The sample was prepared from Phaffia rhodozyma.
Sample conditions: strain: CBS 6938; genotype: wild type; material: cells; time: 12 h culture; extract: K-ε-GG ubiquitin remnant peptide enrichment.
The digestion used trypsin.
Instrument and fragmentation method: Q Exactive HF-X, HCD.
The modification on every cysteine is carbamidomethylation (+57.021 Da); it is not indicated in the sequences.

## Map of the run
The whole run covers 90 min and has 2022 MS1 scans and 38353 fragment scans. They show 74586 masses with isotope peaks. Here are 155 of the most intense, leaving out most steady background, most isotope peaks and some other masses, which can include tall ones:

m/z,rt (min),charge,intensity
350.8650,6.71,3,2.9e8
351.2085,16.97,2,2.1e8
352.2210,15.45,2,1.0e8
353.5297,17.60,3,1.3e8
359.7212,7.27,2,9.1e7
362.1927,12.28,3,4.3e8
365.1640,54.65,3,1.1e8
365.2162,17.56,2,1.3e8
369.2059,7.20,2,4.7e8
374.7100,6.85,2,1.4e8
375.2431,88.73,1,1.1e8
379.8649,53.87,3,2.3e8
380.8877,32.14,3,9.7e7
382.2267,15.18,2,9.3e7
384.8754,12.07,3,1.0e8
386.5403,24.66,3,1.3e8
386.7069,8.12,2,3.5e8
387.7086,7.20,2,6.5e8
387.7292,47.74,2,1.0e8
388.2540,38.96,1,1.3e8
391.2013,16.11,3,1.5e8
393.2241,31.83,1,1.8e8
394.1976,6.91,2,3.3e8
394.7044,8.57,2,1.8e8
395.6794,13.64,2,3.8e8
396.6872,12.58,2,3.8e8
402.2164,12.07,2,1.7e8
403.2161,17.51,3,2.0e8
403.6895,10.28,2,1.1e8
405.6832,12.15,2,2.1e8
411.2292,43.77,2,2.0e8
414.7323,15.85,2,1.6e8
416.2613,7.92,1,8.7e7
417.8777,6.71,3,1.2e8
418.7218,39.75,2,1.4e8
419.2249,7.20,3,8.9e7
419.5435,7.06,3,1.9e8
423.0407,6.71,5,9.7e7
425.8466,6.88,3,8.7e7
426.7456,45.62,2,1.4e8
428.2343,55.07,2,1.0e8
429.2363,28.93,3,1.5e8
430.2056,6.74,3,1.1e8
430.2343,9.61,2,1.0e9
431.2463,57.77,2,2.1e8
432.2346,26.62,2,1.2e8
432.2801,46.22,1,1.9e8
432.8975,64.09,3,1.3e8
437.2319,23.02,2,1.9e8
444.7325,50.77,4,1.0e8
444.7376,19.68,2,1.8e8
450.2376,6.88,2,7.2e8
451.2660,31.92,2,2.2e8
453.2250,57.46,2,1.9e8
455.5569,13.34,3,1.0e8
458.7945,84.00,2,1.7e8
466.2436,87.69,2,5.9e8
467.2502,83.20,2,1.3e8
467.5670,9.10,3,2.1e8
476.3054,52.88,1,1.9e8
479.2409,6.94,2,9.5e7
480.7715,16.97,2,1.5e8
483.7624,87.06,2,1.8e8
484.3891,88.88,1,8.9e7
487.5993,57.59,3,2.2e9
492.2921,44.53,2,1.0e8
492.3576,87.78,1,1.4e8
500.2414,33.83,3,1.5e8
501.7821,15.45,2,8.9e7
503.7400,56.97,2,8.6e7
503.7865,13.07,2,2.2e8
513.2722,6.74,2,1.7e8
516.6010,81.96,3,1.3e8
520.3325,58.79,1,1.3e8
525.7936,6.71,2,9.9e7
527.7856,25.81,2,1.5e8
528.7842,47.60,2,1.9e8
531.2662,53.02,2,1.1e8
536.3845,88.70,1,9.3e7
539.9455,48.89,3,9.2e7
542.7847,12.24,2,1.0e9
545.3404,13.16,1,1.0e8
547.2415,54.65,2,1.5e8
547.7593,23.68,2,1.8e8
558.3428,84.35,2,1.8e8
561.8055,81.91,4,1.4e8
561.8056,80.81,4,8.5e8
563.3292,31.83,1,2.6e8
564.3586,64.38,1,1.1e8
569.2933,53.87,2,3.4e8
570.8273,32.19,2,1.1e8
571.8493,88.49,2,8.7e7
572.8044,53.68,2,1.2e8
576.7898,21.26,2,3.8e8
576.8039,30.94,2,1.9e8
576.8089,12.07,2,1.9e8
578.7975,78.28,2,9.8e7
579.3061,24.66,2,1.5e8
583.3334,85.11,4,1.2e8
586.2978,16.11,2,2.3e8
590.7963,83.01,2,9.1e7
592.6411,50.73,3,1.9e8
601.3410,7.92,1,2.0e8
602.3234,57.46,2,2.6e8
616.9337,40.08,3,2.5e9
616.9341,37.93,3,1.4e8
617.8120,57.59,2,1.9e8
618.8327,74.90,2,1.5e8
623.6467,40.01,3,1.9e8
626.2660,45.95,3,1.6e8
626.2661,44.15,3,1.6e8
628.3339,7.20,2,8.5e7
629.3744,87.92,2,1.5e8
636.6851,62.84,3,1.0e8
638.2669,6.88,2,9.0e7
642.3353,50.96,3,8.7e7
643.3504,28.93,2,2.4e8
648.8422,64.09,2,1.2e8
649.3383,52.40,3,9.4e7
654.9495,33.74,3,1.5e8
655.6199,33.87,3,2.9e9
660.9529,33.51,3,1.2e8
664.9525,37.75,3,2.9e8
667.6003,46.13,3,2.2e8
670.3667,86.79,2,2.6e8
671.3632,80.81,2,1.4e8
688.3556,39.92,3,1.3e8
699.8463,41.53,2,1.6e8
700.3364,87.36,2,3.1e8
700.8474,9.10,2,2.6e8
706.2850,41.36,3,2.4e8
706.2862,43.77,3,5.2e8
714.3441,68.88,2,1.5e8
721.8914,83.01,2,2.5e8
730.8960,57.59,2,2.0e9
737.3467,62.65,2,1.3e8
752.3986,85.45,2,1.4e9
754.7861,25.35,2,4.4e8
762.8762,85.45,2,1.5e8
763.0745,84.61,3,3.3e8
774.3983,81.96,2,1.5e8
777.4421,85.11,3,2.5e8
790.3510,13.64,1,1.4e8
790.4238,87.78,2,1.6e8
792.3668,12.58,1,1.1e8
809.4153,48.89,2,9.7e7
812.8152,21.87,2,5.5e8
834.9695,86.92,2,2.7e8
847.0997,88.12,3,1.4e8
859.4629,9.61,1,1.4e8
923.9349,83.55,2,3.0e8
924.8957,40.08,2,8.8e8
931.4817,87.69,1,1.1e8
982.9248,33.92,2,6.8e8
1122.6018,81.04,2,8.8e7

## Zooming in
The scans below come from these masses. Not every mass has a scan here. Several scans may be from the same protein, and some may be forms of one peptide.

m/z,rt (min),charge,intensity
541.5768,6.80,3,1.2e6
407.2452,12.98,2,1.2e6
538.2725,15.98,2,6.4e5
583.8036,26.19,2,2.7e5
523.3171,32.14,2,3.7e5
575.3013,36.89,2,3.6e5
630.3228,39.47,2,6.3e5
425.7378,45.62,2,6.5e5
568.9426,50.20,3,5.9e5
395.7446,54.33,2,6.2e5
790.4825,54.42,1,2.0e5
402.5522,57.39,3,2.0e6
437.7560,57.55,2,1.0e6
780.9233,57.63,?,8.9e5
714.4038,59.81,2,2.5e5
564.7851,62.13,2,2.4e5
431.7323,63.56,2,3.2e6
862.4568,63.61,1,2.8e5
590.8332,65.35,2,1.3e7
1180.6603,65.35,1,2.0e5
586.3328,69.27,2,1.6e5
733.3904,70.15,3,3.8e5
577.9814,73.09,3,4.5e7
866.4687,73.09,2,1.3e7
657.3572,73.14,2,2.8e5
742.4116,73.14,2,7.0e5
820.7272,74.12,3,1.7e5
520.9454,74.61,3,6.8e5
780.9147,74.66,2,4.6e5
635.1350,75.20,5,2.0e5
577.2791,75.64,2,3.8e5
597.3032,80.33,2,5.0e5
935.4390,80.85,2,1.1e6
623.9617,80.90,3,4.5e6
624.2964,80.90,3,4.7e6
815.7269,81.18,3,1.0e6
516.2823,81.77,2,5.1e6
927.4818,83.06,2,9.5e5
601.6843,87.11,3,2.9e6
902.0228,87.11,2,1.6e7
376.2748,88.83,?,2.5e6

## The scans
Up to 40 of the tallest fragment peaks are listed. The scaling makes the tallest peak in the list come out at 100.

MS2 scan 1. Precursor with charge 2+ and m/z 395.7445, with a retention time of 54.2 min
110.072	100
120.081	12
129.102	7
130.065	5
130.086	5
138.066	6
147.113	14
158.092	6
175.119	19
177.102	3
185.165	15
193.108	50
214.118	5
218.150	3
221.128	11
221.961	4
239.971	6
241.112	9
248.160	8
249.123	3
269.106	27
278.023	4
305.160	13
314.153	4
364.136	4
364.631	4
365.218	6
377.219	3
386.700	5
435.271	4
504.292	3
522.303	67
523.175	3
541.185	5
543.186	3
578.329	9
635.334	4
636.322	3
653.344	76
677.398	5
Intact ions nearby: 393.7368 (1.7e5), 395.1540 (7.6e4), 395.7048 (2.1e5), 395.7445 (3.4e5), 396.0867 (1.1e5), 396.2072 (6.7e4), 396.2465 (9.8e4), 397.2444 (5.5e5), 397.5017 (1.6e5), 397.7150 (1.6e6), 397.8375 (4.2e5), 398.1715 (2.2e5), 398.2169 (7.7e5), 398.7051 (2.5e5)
Peptide: LVNVFAK
Certainty: highly likely
Lower-ranked matches: nothing close
From: Glycine cleavage system P protein (A0A0F7SPZ1, Phaffia rhodozyma)
Fragment annotation:
* 147.11 = y1
* 218.15 = y2
* 365.22 = y3
* 578.33 = y5
* 677.40 = y6
* 129.10 = y1-H2O
* 130.09 = y1-NH3
* 185.17 = a2
* 120.08 = immonium F

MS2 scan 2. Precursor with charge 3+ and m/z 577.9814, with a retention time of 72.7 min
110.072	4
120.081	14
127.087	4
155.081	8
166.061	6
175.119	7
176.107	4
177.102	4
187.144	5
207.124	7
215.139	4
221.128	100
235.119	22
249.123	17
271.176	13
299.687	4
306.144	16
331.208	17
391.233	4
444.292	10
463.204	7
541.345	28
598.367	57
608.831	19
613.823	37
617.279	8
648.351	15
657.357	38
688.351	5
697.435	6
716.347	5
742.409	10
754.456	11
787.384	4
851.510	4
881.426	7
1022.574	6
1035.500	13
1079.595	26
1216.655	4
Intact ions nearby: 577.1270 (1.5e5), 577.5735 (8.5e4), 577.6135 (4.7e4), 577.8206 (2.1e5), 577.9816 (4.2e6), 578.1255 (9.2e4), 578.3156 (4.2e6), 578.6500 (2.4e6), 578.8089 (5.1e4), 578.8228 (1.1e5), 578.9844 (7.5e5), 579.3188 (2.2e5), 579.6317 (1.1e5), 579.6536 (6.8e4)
Peptide: TFGIPHGGGGPGVGPIGVR
Certainty: almost certain
Lower-ranked matches: nothing close
From: Glycine cleavage system P protein (A0A0F7SPZ1, Phaffia rhodozyma)
Fragment annotation:
* 175.12 = y1
* 331.21 = y3
* 444.29 = y4
* 541.35 = y5
* 271.18 = y5^2
* 598.37 = y6
* 299.69 = y6^2
* 697.44 = y7
* 754.46 = y8
* 851.51 = y9
* 1022.57 = y12
* 1079.60 = y13
* 1216.66 = y14
* 608.83 = y14^2
* 657.36 = y15^2
* 742.41 = y17^2
* 249.12 = b2
* 306.14 = b3
* 881.43 = b10
* 1035.50 = b12
* 221.13 = a2
* 127.09 = int GP-CO
* 155.08 = int GP
* 207.12 = int PH-CO
* 235.12 = int PH
* 463.20 = int PHGGGG
* 110.07 = immonium H
* 120.08 = immonium F

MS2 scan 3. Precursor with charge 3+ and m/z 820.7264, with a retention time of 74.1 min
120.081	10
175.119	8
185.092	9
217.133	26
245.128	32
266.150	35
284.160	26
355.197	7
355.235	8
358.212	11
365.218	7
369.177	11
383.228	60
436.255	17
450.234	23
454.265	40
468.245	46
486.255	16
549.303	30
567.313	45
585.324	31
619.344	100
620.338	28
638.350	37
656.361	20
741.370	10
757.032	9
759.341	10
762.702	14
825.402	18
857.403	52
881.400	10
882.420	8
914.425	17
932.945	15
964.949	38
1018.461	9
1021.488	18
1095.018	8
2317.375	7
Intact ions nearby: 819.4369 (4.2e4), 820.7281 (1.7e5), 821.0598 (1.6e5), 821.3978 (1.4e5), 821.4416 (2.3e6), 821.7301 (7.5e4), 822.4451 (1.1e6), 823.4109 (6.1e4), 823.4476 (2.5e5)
Peptide: SSPFLTNPVFNTHHSETEM(+15.99)LR
Certainty: highly likely
Lower-ranked matches: nothing close
From: Glycine cleavage system P protein (A0A0F7SPZ1, Phaffia rhodozyma)
Fragment annotation:
* 175.12 = y1
* 881.40 = y7
* 1018.46 = y8
* 759.34 = y12^2
* 857.40 = y14^2
* 914.43 = y15^2
* 964.95 = y16^2
* 1021.49 = y17^2
* 1095.02 = y18^2
* 762.70 = y19^3
* 825.40 = y14-CH4SO^2
* 882.42 = y15-CH4SO^2
* 932.95 = y16-CH4SO^2
* 358.21 = int PFL
* 120.08 = immonium F

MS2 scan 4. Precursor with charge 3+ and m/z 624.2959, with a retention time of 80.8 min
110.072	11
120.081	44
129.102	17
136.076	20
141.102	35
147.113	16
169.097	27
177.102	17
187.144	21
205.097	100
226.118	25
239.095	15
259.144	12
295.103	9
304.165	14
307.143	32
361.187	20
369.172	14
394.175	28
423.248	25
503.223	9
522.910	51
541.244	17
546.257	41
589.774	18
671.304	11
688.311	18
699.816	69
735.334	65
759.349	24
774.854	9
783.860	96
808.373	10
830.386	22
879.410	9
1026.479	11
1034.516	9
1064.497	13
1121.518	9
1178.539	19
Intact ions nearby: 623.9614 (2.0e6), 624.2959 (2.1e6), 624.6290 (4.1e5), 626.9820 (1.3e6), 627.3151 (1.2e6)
Peptide: FGVPAGYGGPHAAFFSCK isolated at M+1
Certainty: almost certain
Lower-ranked matches: nothing close
From: Glycine cleavage system P protein (A0A0F7SPZ1, Phaffia rhodozyma)
Fragment annotation:
* 147.11 = y1
* 307.14 = y2
* 394.18 = y3
* 541.24 = y4
* 688.31 = y5
* 759.35 = y6
* 830.39 = y7
* 1064.50 = y9
* 1121.52 = y10
* 1178.54 = y11
* 589.77 = y11^2
* 671.30 = y12^2
* 699.82 = y13^2
* 735.33 = y14^2
* 783.86 = y15^2
* 522.91 = y15^3
* 205.10 = b2
* 304.17 = b3
* 129.10 = y1-H2O
* 774.85 = y15-H2O^2
* 177.10 = a2
* 141.10 = int PA-CO
* 169.10 = int PA
* 226.12 = int PAG
* 503.22 = int PAGYGG
* 110.07 = immonium H
* 120.08 = immonium F
* 136.08 = immonium Y

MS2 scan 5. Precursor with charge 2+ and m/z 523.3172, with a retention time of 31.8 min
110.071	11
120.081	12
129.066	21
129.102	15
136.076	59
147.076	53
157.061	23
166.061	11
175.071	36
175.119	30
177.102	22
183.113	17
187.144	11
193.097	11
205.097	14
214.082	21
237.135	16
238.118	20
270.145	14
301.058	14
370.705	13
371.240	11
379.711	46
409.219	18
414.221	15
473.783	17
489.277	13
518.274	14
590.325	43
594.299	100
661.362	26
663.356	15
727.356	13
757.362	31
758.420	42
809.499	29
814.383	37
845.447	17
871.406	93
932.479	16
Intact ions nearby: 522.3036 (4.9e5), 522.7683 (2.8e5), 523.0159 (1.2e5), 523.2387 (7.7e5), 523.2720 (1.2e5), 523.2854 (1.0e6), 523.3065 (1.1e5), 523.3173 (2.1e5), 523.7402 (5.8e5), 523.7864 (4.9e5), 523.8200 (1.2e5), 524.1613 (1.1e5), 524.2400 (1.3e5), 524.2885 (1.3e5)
Peptide: VHGLTHILR
Certainty: highly likely
Lower-ranked matches: nothing close
From: Glycine cleavage system P protein (A0A0F7SPZ1, Phaffia rhodozyma)
Fragment annotation:
* 175.12 = y1
* 809.50 = y7
* 473.78 = y8^2
* 237.14 = b2
* 110.07 = immonium H
Probable second peptide in the scan: LSSPATLNSR [z=2] - y4 489.28, y5 590.33, y6 661.36, y7 758.42, y8 845.45, y9 932.48

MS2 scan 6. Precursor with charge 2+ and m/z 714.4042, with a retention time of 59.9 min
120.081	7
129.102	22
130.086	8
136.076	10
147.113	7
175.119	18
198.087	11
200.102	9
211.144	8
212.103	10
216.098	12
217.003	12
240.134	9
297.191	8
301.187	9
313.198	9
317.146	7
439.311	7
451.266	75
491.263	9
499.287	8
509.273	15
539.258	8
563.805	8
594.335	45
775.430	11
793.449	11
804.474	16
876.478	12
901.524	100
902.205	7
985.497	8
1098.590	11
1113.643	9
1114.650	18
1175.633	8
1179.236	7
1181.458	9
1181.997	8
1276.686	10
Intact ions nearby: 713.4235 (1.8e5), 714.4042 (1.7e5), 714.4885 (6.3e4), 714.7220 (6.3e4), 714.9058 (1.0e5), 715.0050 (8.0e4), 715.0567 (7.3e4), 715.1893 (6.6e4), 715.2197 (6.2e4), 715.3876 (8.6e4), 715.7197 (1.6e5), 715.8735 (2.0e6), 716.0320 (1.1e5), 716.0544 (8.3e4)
Peptide: TTGGPLPPLPPPQR
Certainty: highly likely
Lower-ranked matches: nothing close
From: Invasion-inducing protein TIAM1/CDC24 and related RhoGEF GTPases (A0A0F7SET9, Phaffia rhodozyma)
Fragment annotation:
* 175.12 = y1
* 594.34 = y5
* 804.47 = y7
* 901.52 = y8
* 451.27 = y8^2
* 317.15 = b4
* 509.27 = b6-H2O
* 198.09 = int TGG-H2O
* 211.14 = int PL
* 212.10 = int GGP
* 216.10 = int TGG

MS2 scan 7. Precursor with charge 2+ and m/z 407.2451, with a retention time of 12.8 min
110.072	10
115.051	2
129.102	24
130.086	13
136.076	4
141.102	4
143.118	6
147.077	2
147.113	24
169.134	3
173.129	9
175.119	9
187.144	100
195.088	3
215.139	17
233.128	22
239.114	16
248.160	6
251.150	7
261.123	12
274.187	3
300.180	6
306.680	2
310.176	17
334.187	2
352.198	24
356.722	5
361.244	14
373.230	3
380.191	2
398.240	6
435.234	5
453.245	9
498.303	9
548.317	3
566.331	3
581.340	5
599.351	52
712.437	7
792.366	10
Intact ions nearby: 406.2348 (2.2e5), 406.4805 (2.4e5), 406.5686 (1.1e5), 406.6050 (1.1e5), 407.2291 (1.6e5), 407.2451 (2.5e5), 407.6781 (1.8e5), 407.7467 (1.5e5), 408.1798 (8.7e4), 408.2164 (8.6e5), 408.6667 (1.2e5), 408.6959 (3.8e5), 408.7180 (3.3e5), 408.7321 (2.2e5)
Peptide: TLTHLTK
Certainty: highly likely
Lower-ranked matches: nothing close
From: Ribulose kinase and related carbohydrate kinases (A0A0F7SS90, Phaffia rhodozyma)
Fragment annotation:
* 147.11 = y1
* 248.16 = y2
* 361.24 = y3
* 498.30 = y4
* 599.35 = y5
* 300.18 = y5^2
* 712.44 = y6
* 356.72 = y6^2
* 215.14 = b2
* 453.25 = b4
* 566.33 = b5
* 129.10 = y1-H2O
* 130.09 = y1-NH3
* 581.34 = y5-H2O
* 435.23 = b4-H2O
* 548.32 = b5-H2O
* 187.14 = a2
* 398.24 = parent-H2O^2
* 239.11 = int TH
* 251.15 = int HL
* 334.19 = int LTH-H2O
* 352.20 = int LTH
* 110.07 = immonium H

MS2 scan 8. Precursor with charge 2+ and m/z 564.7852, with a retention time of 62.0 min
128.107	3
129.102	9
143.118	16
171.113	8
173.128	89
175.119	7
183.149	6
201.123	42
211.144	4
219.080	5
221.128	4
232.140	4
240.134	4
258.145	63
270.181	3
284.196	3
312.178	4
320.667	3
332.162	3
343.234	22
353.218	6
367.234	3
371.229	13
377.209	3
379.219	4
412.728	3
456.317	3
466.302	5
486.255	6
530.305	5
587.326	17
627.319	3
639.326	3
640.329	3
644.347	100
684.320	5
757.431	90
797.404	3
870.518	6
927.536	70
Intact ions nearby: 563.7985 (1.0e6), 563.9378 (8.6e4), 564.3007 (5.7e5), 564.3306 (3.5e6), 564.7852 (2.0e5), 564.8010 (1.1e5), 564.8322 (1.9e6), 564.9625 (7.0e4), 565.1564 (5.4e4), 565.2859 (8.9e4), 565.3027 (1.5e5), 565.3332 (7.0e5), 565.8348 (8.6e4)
Peptide: SMILWADHR
Certainty: highly likely
Lower-ranked matches: nothing close
From: Ribulose kinase and related carbohydrate kinases (A0A0F7SS90, Phaffia rhodozyma)
Fragment annotation:
* 175.12 = y1
* 312.18 = y2
* 684.32 = y5
* 797.40 = y6
* 219.08 = b2
* 332.16 = b3

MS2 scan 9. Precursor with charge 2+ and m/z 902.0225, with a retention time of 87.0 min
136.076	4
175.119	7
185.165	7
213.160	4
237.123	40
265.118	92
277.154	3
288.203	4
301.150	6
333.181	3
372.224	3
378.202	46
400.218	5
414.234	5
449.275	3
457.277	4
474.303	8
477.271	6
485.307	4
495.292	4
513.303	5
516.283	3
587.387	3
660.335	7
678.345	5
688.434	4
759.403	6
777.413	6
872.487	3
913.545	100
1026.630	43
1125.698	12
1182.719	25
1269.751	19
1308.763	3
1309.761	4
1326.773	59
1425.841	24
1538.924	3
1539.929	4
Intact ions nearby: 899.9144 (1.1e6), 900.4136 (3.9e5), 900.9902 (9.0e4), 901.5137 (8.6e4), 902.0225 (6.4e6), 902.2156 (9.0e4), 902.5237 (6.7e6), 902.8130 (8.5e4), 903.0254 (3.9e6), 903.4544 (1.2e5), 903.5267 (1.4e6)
Peptide: TYIVGSGVLPQTLSVIR
Certainty: almost certain
Lower-ranked matches: nothing close
From: Glycine cleavage system P protein (A0A0F7SPZ1, Phaffia rhodozyma)
Fragment annotation:
* 175.12 = y1
* 288.20 = y2
* 474.30 = y4
* 587.39 = y5
* 688.43 = y6
* 913.55 = y8
* 457.28 = y8^2
* 1026.63 = y9
* 1125.70 = y10
* 1182.72 = y11
* 1269.75 = y12
* 1326.77 = y13
* 1425.84 = y14
* 1538.92 = y15
* 265.12 = b2
* 378.20 = b3
* 477.27 = b4
* 678.35 = b7
* 777.41 = b8
* 1308.76 = y13-H2O
* 516.28 = b5-H2O
* 660.34 = b7-H2O
* 759.40 = b8-H2O
* 872.49 = b9-H2O
* 237.12 = a2
* 449.28 = a4
* 185.17 = int IV-CO
* 213.16 = int IV
* 277.15 = int YI
* 301.15 = int VGSG
* 136.08 = immonium Y
* 1309.76 = y13-H2O M+1
* 1539.93 = y15 M+1

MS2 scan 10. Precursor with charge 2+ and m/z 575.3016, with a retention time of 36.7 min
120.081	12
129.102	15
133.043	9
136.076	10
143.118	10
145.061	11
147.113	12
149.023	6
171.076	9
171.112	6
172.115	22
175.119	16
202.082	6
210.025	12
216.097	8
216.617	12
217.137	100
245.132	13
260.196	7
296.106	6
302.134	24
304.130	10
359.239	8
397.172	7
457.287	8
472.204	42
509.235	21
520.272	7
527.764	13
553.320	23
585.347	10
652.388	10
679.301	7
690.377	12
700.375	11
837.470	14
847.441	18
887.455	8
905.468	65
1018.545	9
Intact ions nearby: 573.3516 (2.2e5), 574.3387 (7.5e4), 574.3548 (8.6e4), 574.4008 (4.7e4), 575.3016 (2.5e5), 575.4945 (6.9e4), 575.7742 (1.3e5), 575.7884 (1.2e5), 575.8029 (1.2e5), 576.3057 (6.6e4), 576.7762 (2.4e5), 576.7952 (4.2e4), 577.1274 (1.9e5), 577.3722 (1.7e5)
Peptide: MLGGTGLTNSAK
Certainty: highly likely
Lower-ranked matches: nothing close
From: Glycine cleavage system P protein (A0A0F7SPZ1, Phaffia rhodozyma)
Fragment annotation:
* 147.11 = y1
* 520.27 = y5
* 690.38 = y7
* 905.47 = y10
* 1018.55 = y11
* 245.13 = b2
* 129.10 = y1-H2O
* 887.46 = y10-H2O
* 217.14 = a2
* 216.10 = int GGT

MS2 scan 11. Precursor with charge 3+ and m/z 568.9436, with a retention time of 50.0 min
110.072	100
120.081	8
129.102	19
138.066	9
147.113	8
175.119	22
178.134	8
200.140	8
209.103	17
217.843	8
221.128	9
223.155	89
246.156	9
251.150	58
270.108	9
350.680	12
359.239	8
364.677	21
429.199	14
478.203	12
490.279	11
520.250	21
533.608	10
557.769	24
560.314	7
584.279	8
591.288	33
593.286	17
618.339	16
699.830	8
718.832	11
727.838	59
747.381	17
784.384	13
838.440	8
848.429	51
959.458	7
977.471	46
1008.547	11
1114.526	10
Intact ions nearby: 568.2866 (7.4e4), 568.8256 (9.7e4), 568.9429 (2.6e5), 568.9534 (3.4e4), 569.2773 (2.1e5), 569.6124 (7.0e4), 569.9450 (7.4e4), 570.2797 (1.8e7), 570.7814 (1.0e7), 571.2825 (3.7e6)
Peptide: HIGPDAHETEQMLAR
Certainty: almost certain
Lower-ranked matches: nothing close
From: Glycine cleavage system P protein (A0A0F7SPZ1, Phaffia rhodozyma)
Fragment annotation:
* 175.12 = y1
* 246.16 = y2
* 359.24 = y3
* 490.28 = y4
* 618.34 = y5
* 747.38 = y6
* 848.43 = y7
* 977.47 = y8
* 1114.53 = y9
* 557.77 = y9^2
* 593.29 = y10^2
* 727.84 = y13^2
* 784.38 = y14^2
* 251.15 = b2
* 520.25 = b5
* 591.29 = b6
* 364.68 = b7^2
* 429.20 = b8^2
* 959.46 = y8-H2O
* 584.28 = y10-H2O^2
* 718.83 = y13-H2O^2
* 223.16 = a2
* 209.10 = int AH
* 270.11 = int GPD
* 110.07 = immonium H

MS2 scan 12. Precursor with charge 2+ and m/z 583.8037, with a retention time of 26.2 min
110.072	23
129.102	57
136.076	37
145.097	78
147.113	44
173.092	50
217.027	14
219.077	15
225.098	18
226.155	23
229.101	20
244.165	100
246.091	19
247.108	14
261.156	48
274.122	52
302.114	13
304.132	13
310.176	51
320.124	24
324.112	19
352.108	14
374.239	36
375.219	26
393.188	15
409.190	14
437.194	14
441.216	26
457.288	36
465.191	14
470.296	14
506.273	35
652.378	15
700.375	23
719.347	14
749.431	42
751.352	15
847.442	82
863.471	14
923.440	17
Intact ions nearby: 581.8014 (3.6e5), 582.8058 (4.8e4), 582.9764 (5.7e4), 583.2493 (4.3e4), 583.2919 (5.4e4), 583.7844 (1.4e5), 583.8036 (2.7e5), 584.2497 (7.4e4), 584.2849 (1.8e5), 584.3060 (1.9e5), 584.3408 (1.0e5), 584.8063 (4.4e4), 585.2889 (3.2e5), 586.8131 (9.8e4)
Peptide: TAMNPHSAIPK
Certainty: almost certain
Lower-ranked matches: nothing close
From: Mitochondrial Rho GTPase (A0A0F7STS0, Phaffia rhodozyma)
Fragment annotation:
* 147.11 = y1
* 244.17 = y2
* 652.38 = y6
* 749.43 = y7
* 375.22 = y7^2
* 863.47 = y8
* 173.09 = b2
* 304.13 = b3
* 923.44 = b9
* 129.10 = y1-H2O
* 226.16 = y2-H2O
* 145.10 = a2
* 393.19 = int PHSA
* 506.27 = int PHSAI
* 110.07 = immonium H

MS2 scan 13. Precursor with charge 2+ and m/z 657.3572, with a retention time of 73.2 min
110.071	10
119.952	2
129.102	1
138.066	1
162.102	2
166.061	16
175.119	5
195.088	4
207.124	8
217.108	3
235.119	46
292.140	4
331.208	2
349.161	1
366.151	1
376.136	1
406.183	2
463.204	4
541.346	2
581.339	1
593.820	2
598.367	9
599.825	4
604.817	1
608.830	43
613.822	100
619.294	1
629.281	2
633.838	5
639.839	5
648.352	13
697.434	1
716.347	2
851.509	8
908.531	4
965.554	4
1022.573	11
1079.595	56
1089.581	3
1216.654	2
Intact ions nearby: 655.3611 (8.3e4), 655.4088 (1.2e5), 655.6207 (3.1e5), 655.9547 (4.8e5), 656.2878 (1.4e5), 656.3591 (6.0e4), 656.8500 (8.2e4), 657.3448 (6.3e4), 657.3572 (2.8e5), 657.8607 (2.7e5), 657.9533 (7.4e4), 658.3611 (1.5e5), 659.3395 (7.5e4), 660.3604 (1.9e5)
Relative to scan 2, this peptide measures about 418.22 Da lighter. Recurring here: scan 2's y5, y6, y7, y9, y12, y13, y14 and y14^2. Moved by the same mass: scan 2's b10 to 463.20 (b6 here).
Peptide: PHGGGGPGVGPIGVR
Certainty: almost certain
Lower-ranked matches: nothing close
From: Glycine cleavage system P protein (A0A0F7SPZ1, Phaffia rhodozyma)
Fragment annotation:
* 175.12 = y1
* 331.21 = y3
* 541.35 = y5
* 598.37 = y6
* 697.43 = y7
* 851.51 = y9
* 908.53 = y10
* 965.55 = y11
* 1022.57 = y12
* 1079.60 = y13
* 1216.65 = y14
* 608.83 = y14^2
* 235.12 = b2
* 292.14 = b3
* 349.16 = b4
* 406.18 = b5
* 463.20 = b6
* 716.35 = b9
* 581.34 = y6-NH3
* 217.11 = b2-H2O
* 207.12 = a2
* 648.35 = parent-H2O^2
* 195.09 = int HG
* 110.07 = immonium H

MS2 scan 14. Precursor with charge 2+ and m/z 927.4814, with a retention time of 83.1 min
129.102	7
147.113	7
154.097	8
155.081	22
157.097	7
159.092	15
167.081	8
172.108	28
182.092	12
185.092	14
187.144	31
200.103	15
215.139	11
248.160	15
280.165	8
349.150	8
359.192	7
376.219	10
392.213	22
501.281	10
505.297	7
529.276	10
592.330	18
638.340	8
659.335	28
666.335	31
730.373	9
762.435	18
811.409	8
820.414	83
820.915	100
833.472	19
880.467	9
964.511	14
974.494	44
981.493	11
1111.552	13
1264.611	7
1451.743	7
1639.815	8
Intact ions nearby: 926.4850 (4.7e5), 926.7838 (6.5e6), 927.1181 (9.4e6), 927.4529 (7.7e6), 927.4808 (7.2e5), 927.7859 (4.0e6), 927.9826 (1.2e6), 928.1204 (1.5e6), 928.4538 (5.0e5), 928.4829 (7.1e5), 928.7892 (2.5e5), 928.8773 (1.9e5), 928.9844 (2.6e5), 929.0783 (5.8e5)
Peptide: TLPGFGGIHPFAPADQTK
Certainty: highly likely
Lower-ranked matches: nothing close
From: Glycine cleavage system P protein (A0A0F7SPZ1, Phaffia rhodozyma)
Fragment annotation:
* 147.11 = y1
* 248.16 = y2
* 376.22 = y3
* 659.34 = y6
* 730.37 = y7
* 974.49 = y9
* 1111.55 = y10
* 1639.82 = y16
* 820.41 = y16^2
* 215.14 = b2
* 880.47 = b9
* 129.10 = y1-H2O
* 359.19 = y3-NH3
* 811.41 = y16-H2O^2
* 187.14 = a2
* 155.08 = int PG
* 529.28 = int PGFGGI
* 820.92 = y16^2 M+1

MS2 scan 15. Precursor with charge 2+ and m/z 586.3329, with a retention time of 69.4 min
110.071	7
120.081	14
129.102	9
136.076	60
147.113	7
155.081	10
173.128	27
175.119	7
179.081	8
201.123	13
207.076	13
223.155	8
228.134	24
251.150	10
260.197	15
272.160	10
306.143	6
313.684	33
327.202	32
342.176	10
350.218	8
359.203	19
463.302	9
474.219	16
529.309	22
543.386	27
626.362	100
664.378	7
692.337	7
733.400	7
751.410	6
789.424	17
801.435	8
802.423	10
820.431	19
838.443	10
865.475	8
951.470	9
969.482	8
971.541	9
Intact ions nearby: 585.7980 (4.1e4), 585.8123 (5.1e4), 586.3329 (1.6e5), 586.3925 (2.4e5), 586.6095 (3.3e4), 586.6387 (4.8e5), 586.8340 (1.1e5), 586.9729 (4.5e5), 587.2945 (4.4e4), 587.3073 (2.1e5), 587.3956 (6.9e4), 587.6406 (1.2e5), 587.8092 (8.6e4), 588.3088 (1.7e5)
Peptide: TVAVLTLPDDK
Certainty: more likely than not
Lower-ranked matches: nothing close
From: Glycine cleavage system P protein (A0A0F7SPZ1, Phaffia rhodozyma), if the peptide is right
Fragment annotation:
* 147.11 = y1
* 474.22 = y4
* 801.44 = y7
* 971.54 = y9
* 201.12 = b2
* 272.16 = b3
* 129.10 = y1-H2O
* 173.13 = a2

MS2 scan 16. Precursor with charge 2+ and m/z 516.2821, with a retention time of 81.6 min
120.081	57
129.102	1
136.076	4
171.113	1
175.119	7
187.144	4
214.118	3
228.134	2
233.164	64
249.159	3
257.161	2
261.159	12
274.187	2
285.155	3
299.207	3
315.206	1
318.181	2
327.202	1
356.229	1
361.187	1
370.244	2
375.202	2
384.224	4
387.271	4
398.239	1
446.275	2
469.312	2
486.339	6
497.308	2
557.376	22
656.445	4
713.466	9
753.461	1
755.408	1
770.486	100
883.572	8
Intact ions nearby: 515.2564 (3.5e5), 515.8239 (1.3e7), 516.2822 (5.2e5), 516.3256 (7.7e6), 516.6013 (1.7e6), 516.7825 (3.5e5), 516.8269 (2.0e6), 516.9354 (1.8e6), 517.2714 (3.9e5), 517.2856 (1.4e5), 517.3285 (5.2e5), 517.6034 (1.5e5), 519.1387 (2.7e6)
Peptide: YLYFLQGK
Certainty: about even
Lower-ranked matches: nothing close
From: Glycine cleavage system P protein (A0A0F7SPZ1, Phaffia rhodozyma), if the peptide is right
Fragment annotation:
* 755.41 = y6
* 129.10 = y1-H2O
* 249.16 = a2
* 120.08 = immonium F
* 136.08 = immonium Y
Probable second peptide in the scan: FLGGVAVIVR [z=2] - y1 175.12, b2 261.16, y2 274.19, b3 318.18, b4 375.20, y3 387.27, y4 486.34, y5 557.38, y6 656.45, y7 713.47, y8 770.49, y9 883.57

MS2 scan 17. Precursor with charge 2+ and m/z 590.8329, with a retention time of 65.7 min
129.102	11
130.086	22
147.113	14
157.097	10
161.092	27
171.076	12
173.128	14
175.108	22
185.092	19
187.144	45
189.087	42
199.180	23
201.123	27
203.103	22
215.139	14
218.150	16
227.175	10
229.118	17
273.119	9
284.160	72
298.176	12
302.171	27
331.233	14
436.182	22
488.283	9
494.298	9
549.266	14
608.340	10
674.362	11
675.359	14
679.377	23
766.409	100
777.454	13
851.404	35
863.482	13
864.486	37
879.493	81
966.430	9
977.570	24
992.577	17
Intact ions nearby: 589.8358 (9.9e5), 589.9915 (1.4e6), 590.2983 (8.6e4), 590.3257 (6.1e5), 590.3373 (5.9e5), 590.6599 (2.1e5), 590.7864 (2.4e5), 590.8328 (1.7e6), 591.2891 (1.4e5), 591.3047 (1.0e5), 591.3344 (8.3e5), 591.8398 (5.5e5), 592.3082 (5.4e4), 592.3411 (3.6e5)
Peptide: TSILSANYIAK
Certainty: almost certain
Lower-ranked matches: nothing close
From: Glycine cleavage system P protein (A0A0F7SPZ1, Phaffia rhodozyma)
Fragment annotation:
* 147.11 = y1
* 218.15 = y2
* 331.23 = y3
* 494.30 = y4
* 608.34 = y5
* 679.38 = y6
* 766.41 = y7
* 879.49 = y8
* 992.58 = y9
* 189.09 = b2
* 302.17 = b3
* 129.10 = y1-H2O
* 130.09 = y1-NH3
* 201.12 = y2-NH3
* 488.28 = y9-NH3^2
* 171.08 = b2-H2O
* 284.16 = b3-H2O
* 161.09 = a2
* 199.18 = int IL-CO
* 227.18 = int IL
* 273.12 = int SAN
* 436.18 = int SANY

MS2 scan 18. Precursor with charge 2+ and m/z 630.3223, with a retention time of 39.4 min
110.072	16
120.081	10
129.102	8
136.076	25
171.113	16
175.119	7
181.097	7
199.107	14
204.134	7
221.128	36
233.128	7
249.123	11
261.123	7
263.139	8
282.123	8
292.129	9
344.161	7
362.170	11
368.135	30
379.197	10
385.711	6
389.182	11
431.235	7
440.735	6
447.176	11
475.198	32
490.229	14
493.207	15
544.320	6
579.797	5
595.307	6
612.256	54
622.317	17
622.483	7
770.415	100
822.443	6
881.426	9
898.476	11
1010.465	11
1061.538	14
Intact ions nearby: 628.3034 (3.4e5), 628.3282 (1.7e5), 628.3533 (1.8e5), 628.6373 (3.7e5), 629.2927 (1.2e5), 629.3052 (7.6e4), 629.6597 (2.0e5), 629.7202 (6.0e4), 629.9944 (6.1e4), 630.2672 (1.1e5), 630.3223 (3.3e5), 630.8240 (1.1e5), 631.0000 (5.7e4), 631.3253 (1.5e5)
Peptide: TPYQPEIAQGR
Certainty: almost certain
Lower-ranked matches: nothing close
From: Glycine cleavage system P protein (A0A0F7SPZ1, Phaffia rhodozyma)
Fragment annotation:
* 175.12 = y1
* 431.24 = y4
* 544.32 = y5
* 770.42 = y7
* 385.71 = y7^2
* 898.48 = y8
* 1061.54 = y9
* 579.80 = y10^2
* 199.11 = b2
* 362.17 = b3
* 490.23 = b4
* 440.74 = y8-H2O^2
* 181.10 = b2-H2O
* 344.16 = b3-H2O
* 171.11 = a2
* 233.13 = int PY-CO
* 261.12 = int PY
* 292.13 = int YQ
* 389.18 = int PYQ
* 136.08 = immonium Y

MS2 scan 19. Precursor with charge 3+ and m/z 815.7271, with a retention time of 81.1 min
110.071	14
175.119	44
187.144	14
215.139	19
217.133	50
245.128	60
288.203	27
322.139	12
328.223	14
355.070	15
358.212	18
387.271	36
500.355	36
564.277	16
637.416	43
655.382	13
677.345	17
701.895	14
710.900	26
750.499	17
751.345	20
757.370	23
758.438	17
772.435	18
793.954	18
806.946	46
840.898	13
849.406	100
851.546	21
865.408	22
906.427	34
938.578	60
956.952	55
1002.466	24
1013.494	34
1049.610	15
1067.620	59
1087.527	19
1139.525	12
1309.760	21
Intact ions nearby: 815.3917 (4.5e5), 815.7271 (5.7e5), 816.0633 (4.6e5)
Peptide: SSPFLTNPVFNTHHSETEMLR isolated at M+1
Certainty: almost certain
Lower-ranked matches: nothing close
From: Glycine cleavage system P protein (A0A0F7SPZ1, Phaffia rhodozyma)
Fragment annotation:
* 175.12 = y1
* 288.20 = y2
* 865.41 = y7
* 1002.47 = y8
* 1139.53 = y9
* 751.35 = y12^2
* 849.41 = y14^2
* 906.43 = y15^2
* 956.95 = y16^2
* 1013.49 = y17^2
* 757.37 = y19^3
* 840.90 = y14-NH3^2
* 358.21 = int PFL
* 110.07 = immonium H

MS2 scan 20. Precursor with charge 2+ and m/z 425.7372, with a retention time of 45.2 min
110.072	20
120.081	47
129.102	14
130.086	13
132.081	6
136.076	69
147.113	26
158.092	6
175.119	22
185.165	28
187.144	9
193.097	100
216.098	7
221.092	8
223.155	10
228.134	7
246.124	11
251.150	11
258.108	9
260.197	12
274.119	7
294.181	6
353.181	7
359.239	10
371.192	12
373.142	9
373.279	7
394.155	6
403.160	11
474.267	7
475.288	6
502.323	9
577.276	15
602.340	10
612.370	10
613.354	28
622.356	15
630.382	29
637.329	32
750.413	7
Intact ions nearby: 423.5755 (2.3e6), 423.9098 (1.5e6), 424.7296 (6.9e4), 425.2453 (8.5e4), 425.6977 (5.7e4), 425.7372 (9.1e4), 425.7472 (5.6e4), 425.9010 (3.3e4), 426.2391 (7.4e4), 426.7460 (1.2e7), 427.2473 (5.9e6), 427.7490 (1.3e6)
Peptide: GYQELIK
Certainty: almost certain
Lower-ranked matches: nothing close
From: Glycine cleavage system P protein (A0A0F7SPZ1, Phaffia rhodozyma)
Fragment annotation:
* 147.11 = y1
* 260.20 = y2
* 373.28 = y3
* 502.32 = y4
* 630.38 = y5
* 221.09 = b2
* 129.10 = y1-H2O
* 130.09 = y1-NH3
* 612.37 = y5-H2O
* 613.35 = y5-NH3
* 193.10 = a2
* 258.11 = int QE
* 353.18 = int QEL-H2O
* 371.19 = int QEL
* 136.08 = immonium Y

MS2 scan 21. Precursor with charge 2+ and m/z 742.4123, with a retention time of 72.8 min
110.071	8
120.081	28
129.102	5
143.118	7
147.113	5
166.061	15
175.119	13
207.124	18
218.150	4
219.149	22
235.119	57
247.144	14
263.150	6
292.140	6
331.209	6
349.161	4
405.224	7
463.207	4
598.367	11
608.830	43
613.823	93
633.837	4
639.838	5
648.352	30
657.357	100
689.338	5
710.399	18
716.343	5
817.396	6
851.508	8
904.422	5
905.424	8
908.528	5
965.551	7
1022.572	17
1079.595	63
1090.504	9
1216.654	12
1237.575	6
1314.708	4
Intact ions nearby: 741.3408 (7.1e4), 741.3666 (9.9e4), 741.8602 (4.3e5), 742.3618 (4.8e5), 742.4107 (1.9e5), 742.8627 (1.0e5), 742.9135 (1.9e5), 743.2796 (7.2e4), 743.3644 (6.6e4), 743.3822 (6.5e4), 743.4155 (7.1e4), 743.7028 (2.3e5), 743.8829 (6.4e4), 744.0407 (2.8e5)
Against scan 13, this peptide measures about 170.11 Da heavier. The two peak together, so the shorter may have broken off the longer in the ion source. Shared peaks include that scan's y6, y9, y10, y11, y12, y13, y14 and y14^2. Moved by the same mass: that scan's b2 to 405.22 (b4 here).
Peptide: GIPHGGGGPGVGPIGVR
Certainty: almost certain
Lower-ranked matches: nothing close
From: Glycine cleavage system P protein (A0A0F7SPZ1, Phaffia rhodozyma)
Fragment annotation:
* 175.12 = y1
* 331.21 = y3
* 598.37 = y6
* 851.51 = y9
* 908.53 = y10
* 965.55 = y11
* 1022.57 = y12
* 1079.60 = y13
* 1216.65 = y14
* 608.83 = y14^2
* 657.36 = y15^2
* 405.22 = b4
* 143.12 = a2
* 207.12 = int PH-CO
* 235.12 = int PH
* 292.14 = int PHG
* 349.16 = int PHGG
* 463.21 = int PHGGGG
* 110.07 = immonium H

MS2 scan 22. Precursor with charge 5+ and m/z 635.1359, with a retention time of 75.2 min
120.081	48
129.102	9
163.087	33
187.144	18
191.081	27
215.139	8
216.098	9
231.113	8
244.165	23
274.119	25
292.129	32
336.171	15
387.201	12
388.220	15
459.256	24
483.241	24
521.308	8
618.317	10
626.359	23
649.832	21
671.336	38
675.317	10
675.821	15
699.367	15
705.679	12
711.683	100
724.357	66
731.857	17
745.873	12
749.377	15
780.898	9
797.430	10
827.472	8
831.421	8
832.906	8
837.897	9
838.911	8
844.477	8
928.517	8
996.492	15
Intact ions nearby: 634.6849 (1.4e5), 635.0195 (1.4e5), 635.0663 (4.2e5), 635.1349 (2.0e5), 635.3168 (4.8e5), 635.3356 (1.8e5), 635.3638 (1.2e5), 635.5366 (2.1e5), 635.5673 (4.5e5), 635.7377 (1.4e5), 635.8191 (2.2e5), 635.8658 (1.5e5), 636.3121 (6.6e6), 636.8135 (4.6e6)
Peptide: GNNVISHAPHTVAVLTLPDDKWNRPYTR
Certainty: highly likely
Lower-ranked matches: nothing close
From: Glycine cleavage system P protein (A0A0F7SPZ1, Phaffia rhodozyma)
Fragment annotation:
* 618.32 = y9^2
* 724.36 = y11^2
* 483.24 = y11^3
* 780.90 = y12^2
* 831.42 = y13^2
* 649.83 = b13^2
* 699.37 = b14^2
* 797.43 = b16-H2O^2

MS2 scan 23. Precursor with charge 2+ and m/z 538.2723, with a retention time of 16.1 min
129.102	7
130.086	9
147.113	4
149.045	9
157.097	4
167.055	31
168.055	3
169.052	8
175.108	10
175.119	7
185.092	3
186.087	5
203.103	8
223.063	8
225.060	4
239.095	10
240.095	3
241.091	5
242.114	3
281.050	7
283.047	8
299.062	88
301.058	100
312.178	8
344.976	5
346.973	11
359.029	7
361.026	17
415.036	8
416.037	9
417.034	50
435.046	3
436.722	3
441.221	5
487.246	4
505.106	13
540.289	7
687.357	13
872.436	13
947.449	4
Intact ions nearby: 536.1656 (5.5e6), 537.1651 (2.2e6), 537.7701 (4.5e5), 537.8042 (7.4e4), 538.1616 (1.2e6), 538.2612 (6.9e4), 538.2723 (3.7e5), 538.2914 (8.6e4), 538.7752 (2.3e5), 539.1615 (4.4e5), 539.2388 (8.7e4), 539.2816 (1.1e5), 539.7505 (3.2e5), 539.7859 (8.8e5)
Peptide: TTGQFVEHR isolated at M+1
Certainty: almost certain
Lower-ranked matches: nothing close
From: Invasion-inducing protein TIAM1/CDC24 and related RhoGEF GTPases (A0A0F7SET9, Phaffia rhodozyma)
Fragment annotation:
* 175.12 = y1
* 312.18 = y2
* 441.22 = y3
* 540.29 = y4
* 687.36 = y5
* 872.44 = y7
* 436.72 = y7^2
* 487.25 = y8^2
* 203.10 = b2
* 185.09 = b2-H2O
* 242.11 = b3-H2O
* 175.11 = a2

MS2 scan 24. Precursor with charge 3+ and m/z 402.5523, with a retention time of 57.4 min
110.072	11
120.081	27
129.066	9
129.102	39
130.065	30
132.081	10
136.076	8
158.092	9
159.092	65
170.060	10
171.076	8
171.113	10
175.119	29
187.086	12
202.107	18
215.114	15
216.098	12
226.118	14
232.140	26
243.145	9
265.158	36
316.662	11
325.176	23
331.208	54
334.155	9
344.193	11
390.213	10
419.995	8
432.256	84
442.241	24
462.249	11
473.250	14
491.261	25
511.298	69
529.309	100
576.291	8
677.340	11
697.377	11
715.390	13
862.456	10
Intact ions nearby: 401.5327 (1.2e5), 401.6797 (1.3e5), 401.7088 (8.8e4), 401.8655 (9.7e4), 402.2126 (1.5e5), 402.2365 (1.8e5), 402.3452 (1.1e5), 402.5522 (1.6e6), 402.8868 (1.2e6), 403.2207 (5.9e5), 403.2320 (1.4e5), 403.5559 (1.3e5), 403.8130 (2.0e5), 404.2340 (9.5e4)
Peptide: TNKFWPTVGR
Certainty: almost certain
Lower-ranked matches: nothing close
From: Glycine cleavage system P protein (A0A0F7SPZ1, Phaffia rhodozyma)
Fragment annotation:
* 175.12 = y1
* 232.14 = y2
* 331.21 = y3
* 432.26 = y4
* 529.31 = y5
* 265.16 = y5^2
* 715.39 = y6
* 862.46 = y7
* 216.10 = b2
* 344.19 = b3
* 491.26 = b4
* 677.34 = b5
* 158.09 = y1-NH3
* 215.11 = y2-NH3
* 511.30 = y5-H2O
* 697.38 = y6-H2O
* 473.25 = b4-H2O
* 243.15 = int NK
* 334.16 = int FW
* 390.21 = int NKF
* 462.25 = int KFW
* 576.29 = int NKFW
* 120.08 = immonium F
* 159.09 = immonium W

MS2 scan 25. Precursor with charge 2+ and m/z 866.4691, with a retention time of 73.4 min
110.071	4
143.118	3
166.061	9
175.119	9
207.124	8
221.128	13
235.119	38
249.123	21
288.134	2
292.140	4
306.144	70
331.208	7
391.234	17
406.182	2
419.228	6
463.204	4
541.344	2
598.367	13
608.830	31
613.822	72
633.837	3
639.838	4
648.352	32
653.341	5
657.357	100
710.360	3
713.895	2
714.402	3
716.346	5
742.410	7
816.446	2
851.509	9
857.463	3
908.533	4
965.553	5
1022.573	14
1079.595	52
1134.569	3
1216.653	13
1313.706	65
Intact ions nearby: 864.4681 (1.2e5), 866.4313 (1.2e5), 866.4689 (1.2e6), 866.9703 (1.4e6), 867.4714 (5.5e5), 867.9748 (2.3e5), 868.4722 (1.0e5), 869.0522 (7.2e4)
Same neutral mass as scan 2, in a different charge state. Shared peaks include that scan's y6, y9, y12, y13, y14, y14^2, y15^2 and y17^2.
Peptide: TFGIPHGGGGPGVGPIGVR
Certainty: almost certain
Lower-ranked matches: nothing close
From: Glycine cleavage system P protein (A0A0F7SPZ1, Phaffia rhodozyma)
Fragment annotation:
* 175.12 = y1
* 331.21 = y3
* 541.34 = y5
* 598.37 = y6
* 851.51 = y9
* 908.53 = y10
* 965.55 = y11
* 1022.57 = y12
* 1079.60 = y13
* 1216.65 = y14
* 608.83 = y14^2
* 1313.71 = y15
* 657.36 = y15^2
* 713.90 = y16^2
* 742.41 = y17^2
* 249.12 = b2
* 306.14 = b3
* 419.23 = b4
* 653.34 = b6
* 710.36 = b7
* 1134.57 = b13
* 288.13 = b3-H2O
* 221.13 = a2
* 391.23 = a4
* 857.46 = parent-H2O^2
* 207.12 = int PH-CO
* 235.12 = int PH
* 292.14 = int PHG
* 406.18 = int PHGGG
* 463.20 = int PHGGGG
* 110.07 = immonium H
* 714.40 = y16^2 M+1

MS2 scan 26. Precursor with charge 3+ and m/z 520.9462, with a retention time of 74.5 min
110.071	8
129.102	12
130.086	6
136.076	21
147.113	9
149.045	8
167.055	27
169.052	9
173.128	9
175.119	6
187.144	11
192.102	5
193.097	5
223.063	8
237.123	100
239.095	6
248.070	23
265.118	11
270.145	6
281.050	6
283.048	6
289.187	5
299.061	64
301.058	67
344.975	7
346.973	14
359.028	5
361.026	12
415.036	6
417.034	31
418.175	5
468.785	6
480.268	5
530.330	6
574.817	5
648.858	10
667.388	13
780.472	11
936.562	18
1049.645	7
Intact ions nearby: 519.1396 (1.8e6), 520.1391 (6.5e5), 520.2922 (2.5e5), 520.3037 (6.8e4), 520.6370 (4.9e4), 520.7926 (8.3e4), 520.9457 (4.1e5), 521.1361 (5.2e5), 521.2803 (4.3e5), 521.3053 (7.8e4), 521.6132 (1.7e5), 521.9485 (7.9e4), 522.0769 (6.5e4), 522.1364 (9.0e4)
Peptide: TYSCLGVIHQLAAK
Certainty: almost certain
Lower-ranked matches: nothing close
From: Histidine kinase (A0A0F7SWD7, Phaffia rhodozyma)
Fragment annotation:
* 147.11 = y1
* 289.19 = y3
* 530.33 = y5
* 667.39 = y6
* 780.47 = y7
* 936.56 = y9
* 468.79 = y9^2
* 1049.65 = y10
* 648.86 = y12^2
* 265.12 = b2
* 129.10 = y1-H2O
* 130.09 = y1-NH3
* 237.12 = a2
* 418.18 = int SCLG
* 110.07 = immonium H
* 136.08 = immonium Y

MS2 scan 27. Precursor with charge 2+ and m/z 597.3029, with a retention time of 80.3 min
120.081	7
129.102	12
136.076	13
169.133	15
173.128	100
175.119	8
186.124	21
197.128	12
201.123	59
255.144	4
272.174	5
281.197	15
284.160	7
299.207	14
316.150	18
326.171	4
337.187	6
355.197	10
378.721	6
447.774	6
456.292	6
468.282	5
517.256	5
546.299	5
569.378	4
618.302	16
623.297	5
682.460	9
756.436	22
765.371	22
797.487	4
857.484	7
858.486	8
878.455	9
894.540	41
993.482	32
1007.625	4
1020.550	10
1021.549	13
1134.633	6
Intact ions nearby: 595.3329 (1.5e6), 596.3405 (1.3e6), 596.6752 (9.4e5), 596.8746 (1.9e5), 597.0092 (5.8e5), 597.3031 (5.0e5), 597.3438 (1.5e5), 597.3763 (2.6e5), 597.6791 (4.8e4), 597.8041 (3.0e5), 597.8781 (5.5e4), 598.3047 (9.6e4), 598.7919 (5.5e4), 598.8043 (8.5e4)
Peptide: TVDLFTMNPR
Certainty: almost certain
Lower-ranked matches: nothing close
From: Invasion-inducing protein TIAM1/CDC24 and related RhoGEF GTPases (A0A0F7SET9, Phaffia rhodozyma)
Fragment annotation:
* 175.12 = y1
* 272.17 = y2
* 517.26 = y4
* 618.30 = y5
* 765.37 = y6
* 878.46 = y7
* 993.48 = y8
* 201.12 = b2
* 316.15 = b3
* 255.14 = y2-NH3
* 173.13 = a2
* 120.08 = immonium F
Probable second peptide in the scan: GKLPDILPLAR [z=2] - b2 186.12, b3 299.21, y4 456.29, y5 569.38, y6 682.46, y7 797.49, y8 894.54, y9 1007.63

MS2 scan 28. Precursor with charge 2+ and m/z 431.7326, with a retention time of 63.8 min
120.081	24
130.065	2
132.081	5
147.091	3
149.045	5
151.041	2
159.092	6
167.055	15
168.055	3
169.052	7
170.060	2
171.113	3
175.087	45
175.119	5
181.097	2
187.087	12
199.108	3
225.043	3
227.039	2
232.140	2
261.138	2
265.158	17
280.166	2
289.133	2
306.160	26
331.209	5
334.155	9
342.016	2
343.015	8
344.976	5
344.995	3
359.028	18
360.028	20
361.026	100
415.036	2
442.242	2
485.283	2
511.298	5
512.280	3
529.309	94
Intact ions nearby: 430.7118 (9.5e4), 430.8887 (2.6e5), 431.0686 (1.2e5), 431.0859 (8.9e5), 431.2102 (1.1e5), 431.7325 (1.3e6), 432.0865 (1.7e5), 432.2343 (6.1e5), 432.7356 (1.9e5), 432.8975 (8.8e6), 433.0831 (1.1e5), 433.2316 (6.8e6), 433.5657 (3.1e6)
Relative to scan 24, this peptide measures about 343.18 Da lighter. The peaks in common include that scan's y1, y2, y3, y5 and y5^2. Shifted by that mass: scan 24's b5 to 334.16 (b2 here).
Peptide: FWPTVGR
Certainty: highly likely
Lower-ranked matches: nothing close
From: Glycine cleavage system P protein (A0A0F7SPZ1, Phaffia rhodozyma)
Fragment annotation:
* 175.12 = y1
* 232.14 = y2
* 331.21 = y3
* 529.31 = y5
* 265.16 = y5^2
* 334.16 = b2
* 511.30 = y5-H2O
* 512.28 = y5-NH3
* 306.16 = a2
* 171.11 = int PT-CO
* 181.10 = int PT-H2O
* 199.11 = int PT
* 120.08 = immonium F
* 159.09 = immonium W

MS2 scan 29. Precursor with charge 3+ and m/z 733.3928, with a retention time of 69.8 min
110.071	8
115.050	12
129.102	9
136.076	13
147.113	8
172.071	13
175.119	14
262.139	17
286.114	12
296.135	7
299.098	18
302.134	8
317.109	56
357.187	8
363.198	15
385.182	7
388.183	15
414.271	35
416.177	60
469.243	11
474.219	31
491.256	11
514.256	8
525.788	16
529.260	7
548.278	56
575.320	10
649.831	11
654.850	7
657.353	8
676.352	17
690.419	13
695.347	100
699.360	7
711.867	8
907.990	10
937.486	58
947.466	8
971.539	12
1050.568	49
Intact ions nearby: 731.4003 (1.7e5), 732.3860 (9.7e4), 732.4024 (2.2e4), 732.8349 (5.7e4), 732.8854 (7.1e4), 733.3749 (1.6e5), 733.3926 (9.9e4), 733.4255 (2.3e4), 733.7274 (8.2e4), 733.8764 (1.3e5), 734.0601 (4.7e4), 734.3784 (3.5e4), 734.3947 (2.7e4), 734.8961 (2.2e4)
Peptide: GNNVISHAPHTVAVLTLPDDK
Certainty: almost certain
Lower-ranked matches: nothing close
From: Glycine cleavage system P protein (A0A0F7SPZ1, Phaffia rhodozyma)
Fragment annotation:
* 147.11 = y1
* 262.14 = y2
* 474.22 = y4
* 971.54 = y9
* 172.07 = b2
* 286.11 = b3
* 385.18 = b4
* 514.26 = b10^2
* 649.83 = b13^2
* 699.36 = b14^2
* 129.10 = y1-H2O
* 357.19 = a4
* 110.07 = immonium H

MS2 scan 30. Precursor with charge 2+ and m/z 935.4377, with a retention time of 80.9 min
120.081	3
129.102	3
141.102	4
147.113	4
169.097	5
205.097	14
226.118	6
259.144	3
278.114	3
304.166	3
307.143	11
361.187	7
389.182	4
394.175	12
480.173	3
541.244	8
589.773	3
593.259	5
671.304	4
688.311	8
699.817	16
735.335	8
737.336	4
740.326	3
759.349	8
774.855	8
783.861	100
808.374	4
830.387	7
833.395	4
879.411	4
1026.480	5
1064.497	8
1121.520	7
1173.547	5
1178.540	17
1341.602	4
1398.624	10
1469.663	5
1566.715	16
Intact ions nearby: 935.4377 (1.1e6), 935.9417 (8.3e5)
Peptide: FGVPAGYGGPHAAFFSCK
Certainty: almost certain
Lower-ranked matches: nothing close
From: Glycine cleavage system P protein (A0A0F7SPZ1, Phaffia rhodozyma)
Fragment annotation:
* 147.11 = y1
* 307.14 = y2
* 394.18 = y3
* 541.24 = y4
* 688.31 = y5
* 759.35 = y6
* 830.39 = y7
* 1064.50 = y9
* 1121.52 = y10
* 1178.54 = y11
* 589.77 = y11^2
* 1341.60 = y12
* 671.30 = y12^2
* 1398.62 = y13
* 699.82 = y13^2
* 1469.66 = y14
* 735.34 = y14^2
* 1566.72 = y15
* 783.86 = y15^2
* 833.40 = y16^2
* 205.10 = b2
* 304.17 = b3
* 129.10 = y1-H2O
* 774.86 = y15-H2O^2
* 141.10 = int PA-CO
* 169.10 = int PA
* 226.12 = int PAG
* 278.11 = int GYG
* 389.18 = int PAGY
* 120.08 = immonium F

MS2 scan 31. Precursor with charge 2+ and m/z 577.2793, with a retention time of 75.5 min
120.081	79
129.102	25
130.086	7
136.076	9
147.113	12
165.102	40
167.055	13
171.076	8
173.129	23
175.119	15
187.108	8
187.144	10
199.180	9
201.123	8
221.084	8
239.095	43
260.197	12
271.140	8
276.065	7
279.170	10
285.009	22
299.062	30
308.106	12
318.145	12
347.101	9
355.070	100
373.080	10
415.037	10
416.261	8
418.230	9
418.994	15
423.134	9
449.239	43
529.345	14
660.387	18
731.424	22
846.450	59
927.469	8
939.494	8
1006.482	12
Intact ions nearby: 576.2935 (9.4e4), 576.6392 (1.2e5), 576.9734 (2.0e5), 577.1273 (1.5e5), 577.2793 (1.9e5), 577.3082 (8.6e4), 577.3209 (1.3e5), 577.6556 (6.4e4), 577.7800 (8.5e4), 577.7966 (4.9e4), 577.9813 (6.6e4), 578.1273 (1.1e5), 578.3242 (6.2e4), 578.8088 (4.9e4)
Peptide: FCDAMLQIR
Certainty: almost certain
Lower-ranked matches: nothing close
From: Glycine cleavage system P protein (A0A0F7SPZ1, Phaffia rhodozyma)
Fragment annotation:
* 175.12 = y1
* 416.26 = y3
* 529.35 = y4
* 660.39 = y5
* 731.42 = y6
* 846.45 = y7
* 1006.48 = y8
* 308.11 = b2
* 423.13 = b3
* 347.10 = int CDA
* 120.08 = immonium F

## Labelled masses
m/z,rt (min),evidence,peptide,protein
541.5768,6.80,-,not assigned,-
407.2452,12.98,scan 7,TLTHLTK,Ribulose kinase and related carbohydrate kinases (A0A0F7SS90)
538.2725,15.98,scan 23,TTGQFVEHR isolated at M+1,Invasion-inducing protein TIAM1/CDC24 and related RhoGEF GTPases (A0A0F7SET9)
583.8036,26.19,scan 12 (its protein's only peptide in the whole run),TAMNPHSAIPK,Mitochondrial Rho GTPase (A0A0F7STS0) (rests on one peptide)
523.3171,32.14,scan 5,VHGLTHILR,Glycine cleavage system P protein (A0A0F7SPZ1)
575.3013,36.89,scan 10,MLGGTGLTNSAK,Glycine cleavage system P protein (A0A0F7SPZ1)
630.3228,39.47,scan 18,TPYQPEIAQGR,Glycine cleavage system P protein (A0A0F7SPZ1)
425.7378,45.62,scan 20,GYQELIK,Glycine cleavage system P protein (A0A0F7SPZ1)
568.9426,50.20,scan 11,HIGPDAHETEQMLAR,Glycine cleavage system P protein (A0A0F7SPZ1)
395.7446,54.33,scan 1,LVNVFAK,Glycine cleavage system P protein (A0A0F7SPZ1)
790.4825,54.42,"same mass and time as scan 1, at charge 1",LVNVFAK,Glycine cleavage system P protein (A0A0F7SPZ1)
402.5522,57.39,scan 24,TNKFWPTVGR,Glycine cleavage system P protein (A0A0F7SPZ1)
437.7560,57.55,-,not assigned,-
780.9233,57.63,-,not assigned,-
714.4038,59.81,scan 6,TTGGPLPPLPPPQR,Invasion-inducing protein TIAM1/CDC24 and related RhoGEF GTPases (A0A0F7SET9)
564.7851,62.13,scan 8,SMILWADHR,Ribulose kinase and related carbohydrate kinases (A0A0F7SS90)
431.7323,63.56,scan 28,FWPTVGR,Glycine cleavage system P protein (A0A0F7SPZ1)
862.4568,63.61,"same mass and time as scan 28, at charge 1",FWPTVGR,Glycine cleavage system P protein (A0A0F7SPZ1)
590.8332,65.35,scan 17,TSILSANYIAK,Glycine cleavage system P protein (A0A0F7SPZ1)
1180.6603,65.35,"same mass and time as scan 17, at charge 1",TSILSANYIAK,Glycine cleavage system P protein (A0A0F7SPZ1)
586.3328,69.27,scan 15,TVAVLTLPDDK (uncertain),"Glycine cleavage system P protein (A0A0F7SPZ1), if the peptide is right"
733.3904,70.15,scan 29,GNNVISHAPHTVAVLTLPDDK,Glycine cleavage system P protein (A0A0F7SPZ1)
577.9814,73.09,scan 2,TFGIPHGGGGPGVGPIGVR,Glycine cleavage system P protein (A0A0F7SPZ1)
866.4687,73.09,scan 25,TFGIPHGGGGPGVGPIGVR,Glycine cleavage system P protein (A0A0F7SPZ1)
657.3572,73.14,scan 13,PHGGGGPGVGPIGVR,Glycine cleavage system P protein (A0A0F7SPZ1)
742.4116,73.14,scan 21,GIPHGGGGPGVGPIGVR,Glycine cleavage system P protein (A0A0F7SPZ1)
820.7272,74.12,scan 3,SSPFLTNPVFNTHHSETEM(+15.99)LR,Glycine cleavage system P protein (A0A0F7SPZ1)
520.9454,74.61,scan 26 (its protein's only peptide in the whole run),TYSCLGVIHQLAAK,Histidine kinase (A0A0F7SWD7) (rests on one peptide)
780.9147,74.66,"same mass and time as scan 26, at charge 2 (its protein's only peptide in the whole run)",TYSCLGVIHQLAAK,Histidine kinase (A0A0F7SWD7) (rests on one peptide)
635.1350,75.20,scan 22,GNNVISHAPHTVAVLTLPDDKWNRPYTR,Glycine cleavage system P protein (A0A0F7SPZ1)
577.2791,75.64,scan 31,FCDAMLQIR,Glycine cleavage system P protein (A0A0F7SPZ1)
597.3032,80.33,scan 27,TVDLFTMNPR,Invasion-inducing protein TIAM1/CDC24 and related RhoGEF GTPases (A0A0F7SET9)
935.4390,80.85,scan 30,FGVPAGYGGPHAAFFSCK,Glycine cleavage system P protein (A0A0F7SPZ1)
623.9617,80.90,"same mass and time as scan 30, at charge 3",FGVPAGYGGPHAAFFSCK,Glycine cleavage system P protein (A0A0F7SPZ1)
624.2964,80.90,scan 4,FGVPAGYGGPHAAFFSCK isolated at M+1,Glycine cleavage system P protein (A0A0F7SPZ1)
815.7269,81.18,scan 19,SSPFLTNPVFNTHHSETEMLR isolated at M+1,Glycine cleavage system P protein (A0A0F7SPZ1)
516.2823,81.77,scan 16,YLYFLQGK (uncertain),"Glycine cleavage system P protein (A0A0F7SPZ1), if the peptide is right"
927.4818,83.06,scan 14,TLPGFGGIHPFAPADQTK,Glycine cleavage system P protein (A0A0F7SPZ1)
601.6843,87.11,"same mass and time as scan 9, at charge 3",TYIVGSGVLPQTLSVIR,Glycine cleavage system P protein (A0A0F7SPZ1)
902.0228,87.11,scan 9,TYIVGSGVLPQTLSVIR,Glycine cleavage system P protein (A0A0F7SPZ1)
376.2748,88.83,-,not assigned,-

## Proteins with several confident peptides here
- Scans 1, 2, 3, 4, 5, 9, 10, 11, 13, 14, 17, 18, 19, 20, 21, 22, 24, 25, 28, 29, 30 and 31: 19 peptides of Glycine cleavage system P protein (A0A0F7SPZ1, Phaffia rhodozyma). These scans cover residues 76-90, 174-184, 231-247, 336-353, 427-435, 505-511, 548-568, 604-628, 787-805, 849-871, 948-956, 970-997 and 1009-1018 of its 1044 residues. Scans 15 and 16 may belong here too.
- Scans 6, 23 and 27: 3 peptides of Invasion-inducing protein TIAM1/CDC24 and related RhoGEF GTPases (A0A0F7SET9, Phaffia rhodozyma). These scans cover residues 331-340, 371-379 and 595-608 of its 965 residues.
- Scans 7 and 8: 2 peptides of Ribulose kinase and related carbohydrate kinases (A0A0F7SS90, Phaffia rhodozyma). These scans cover residues 125-133 and 440-446 of its 641 residues.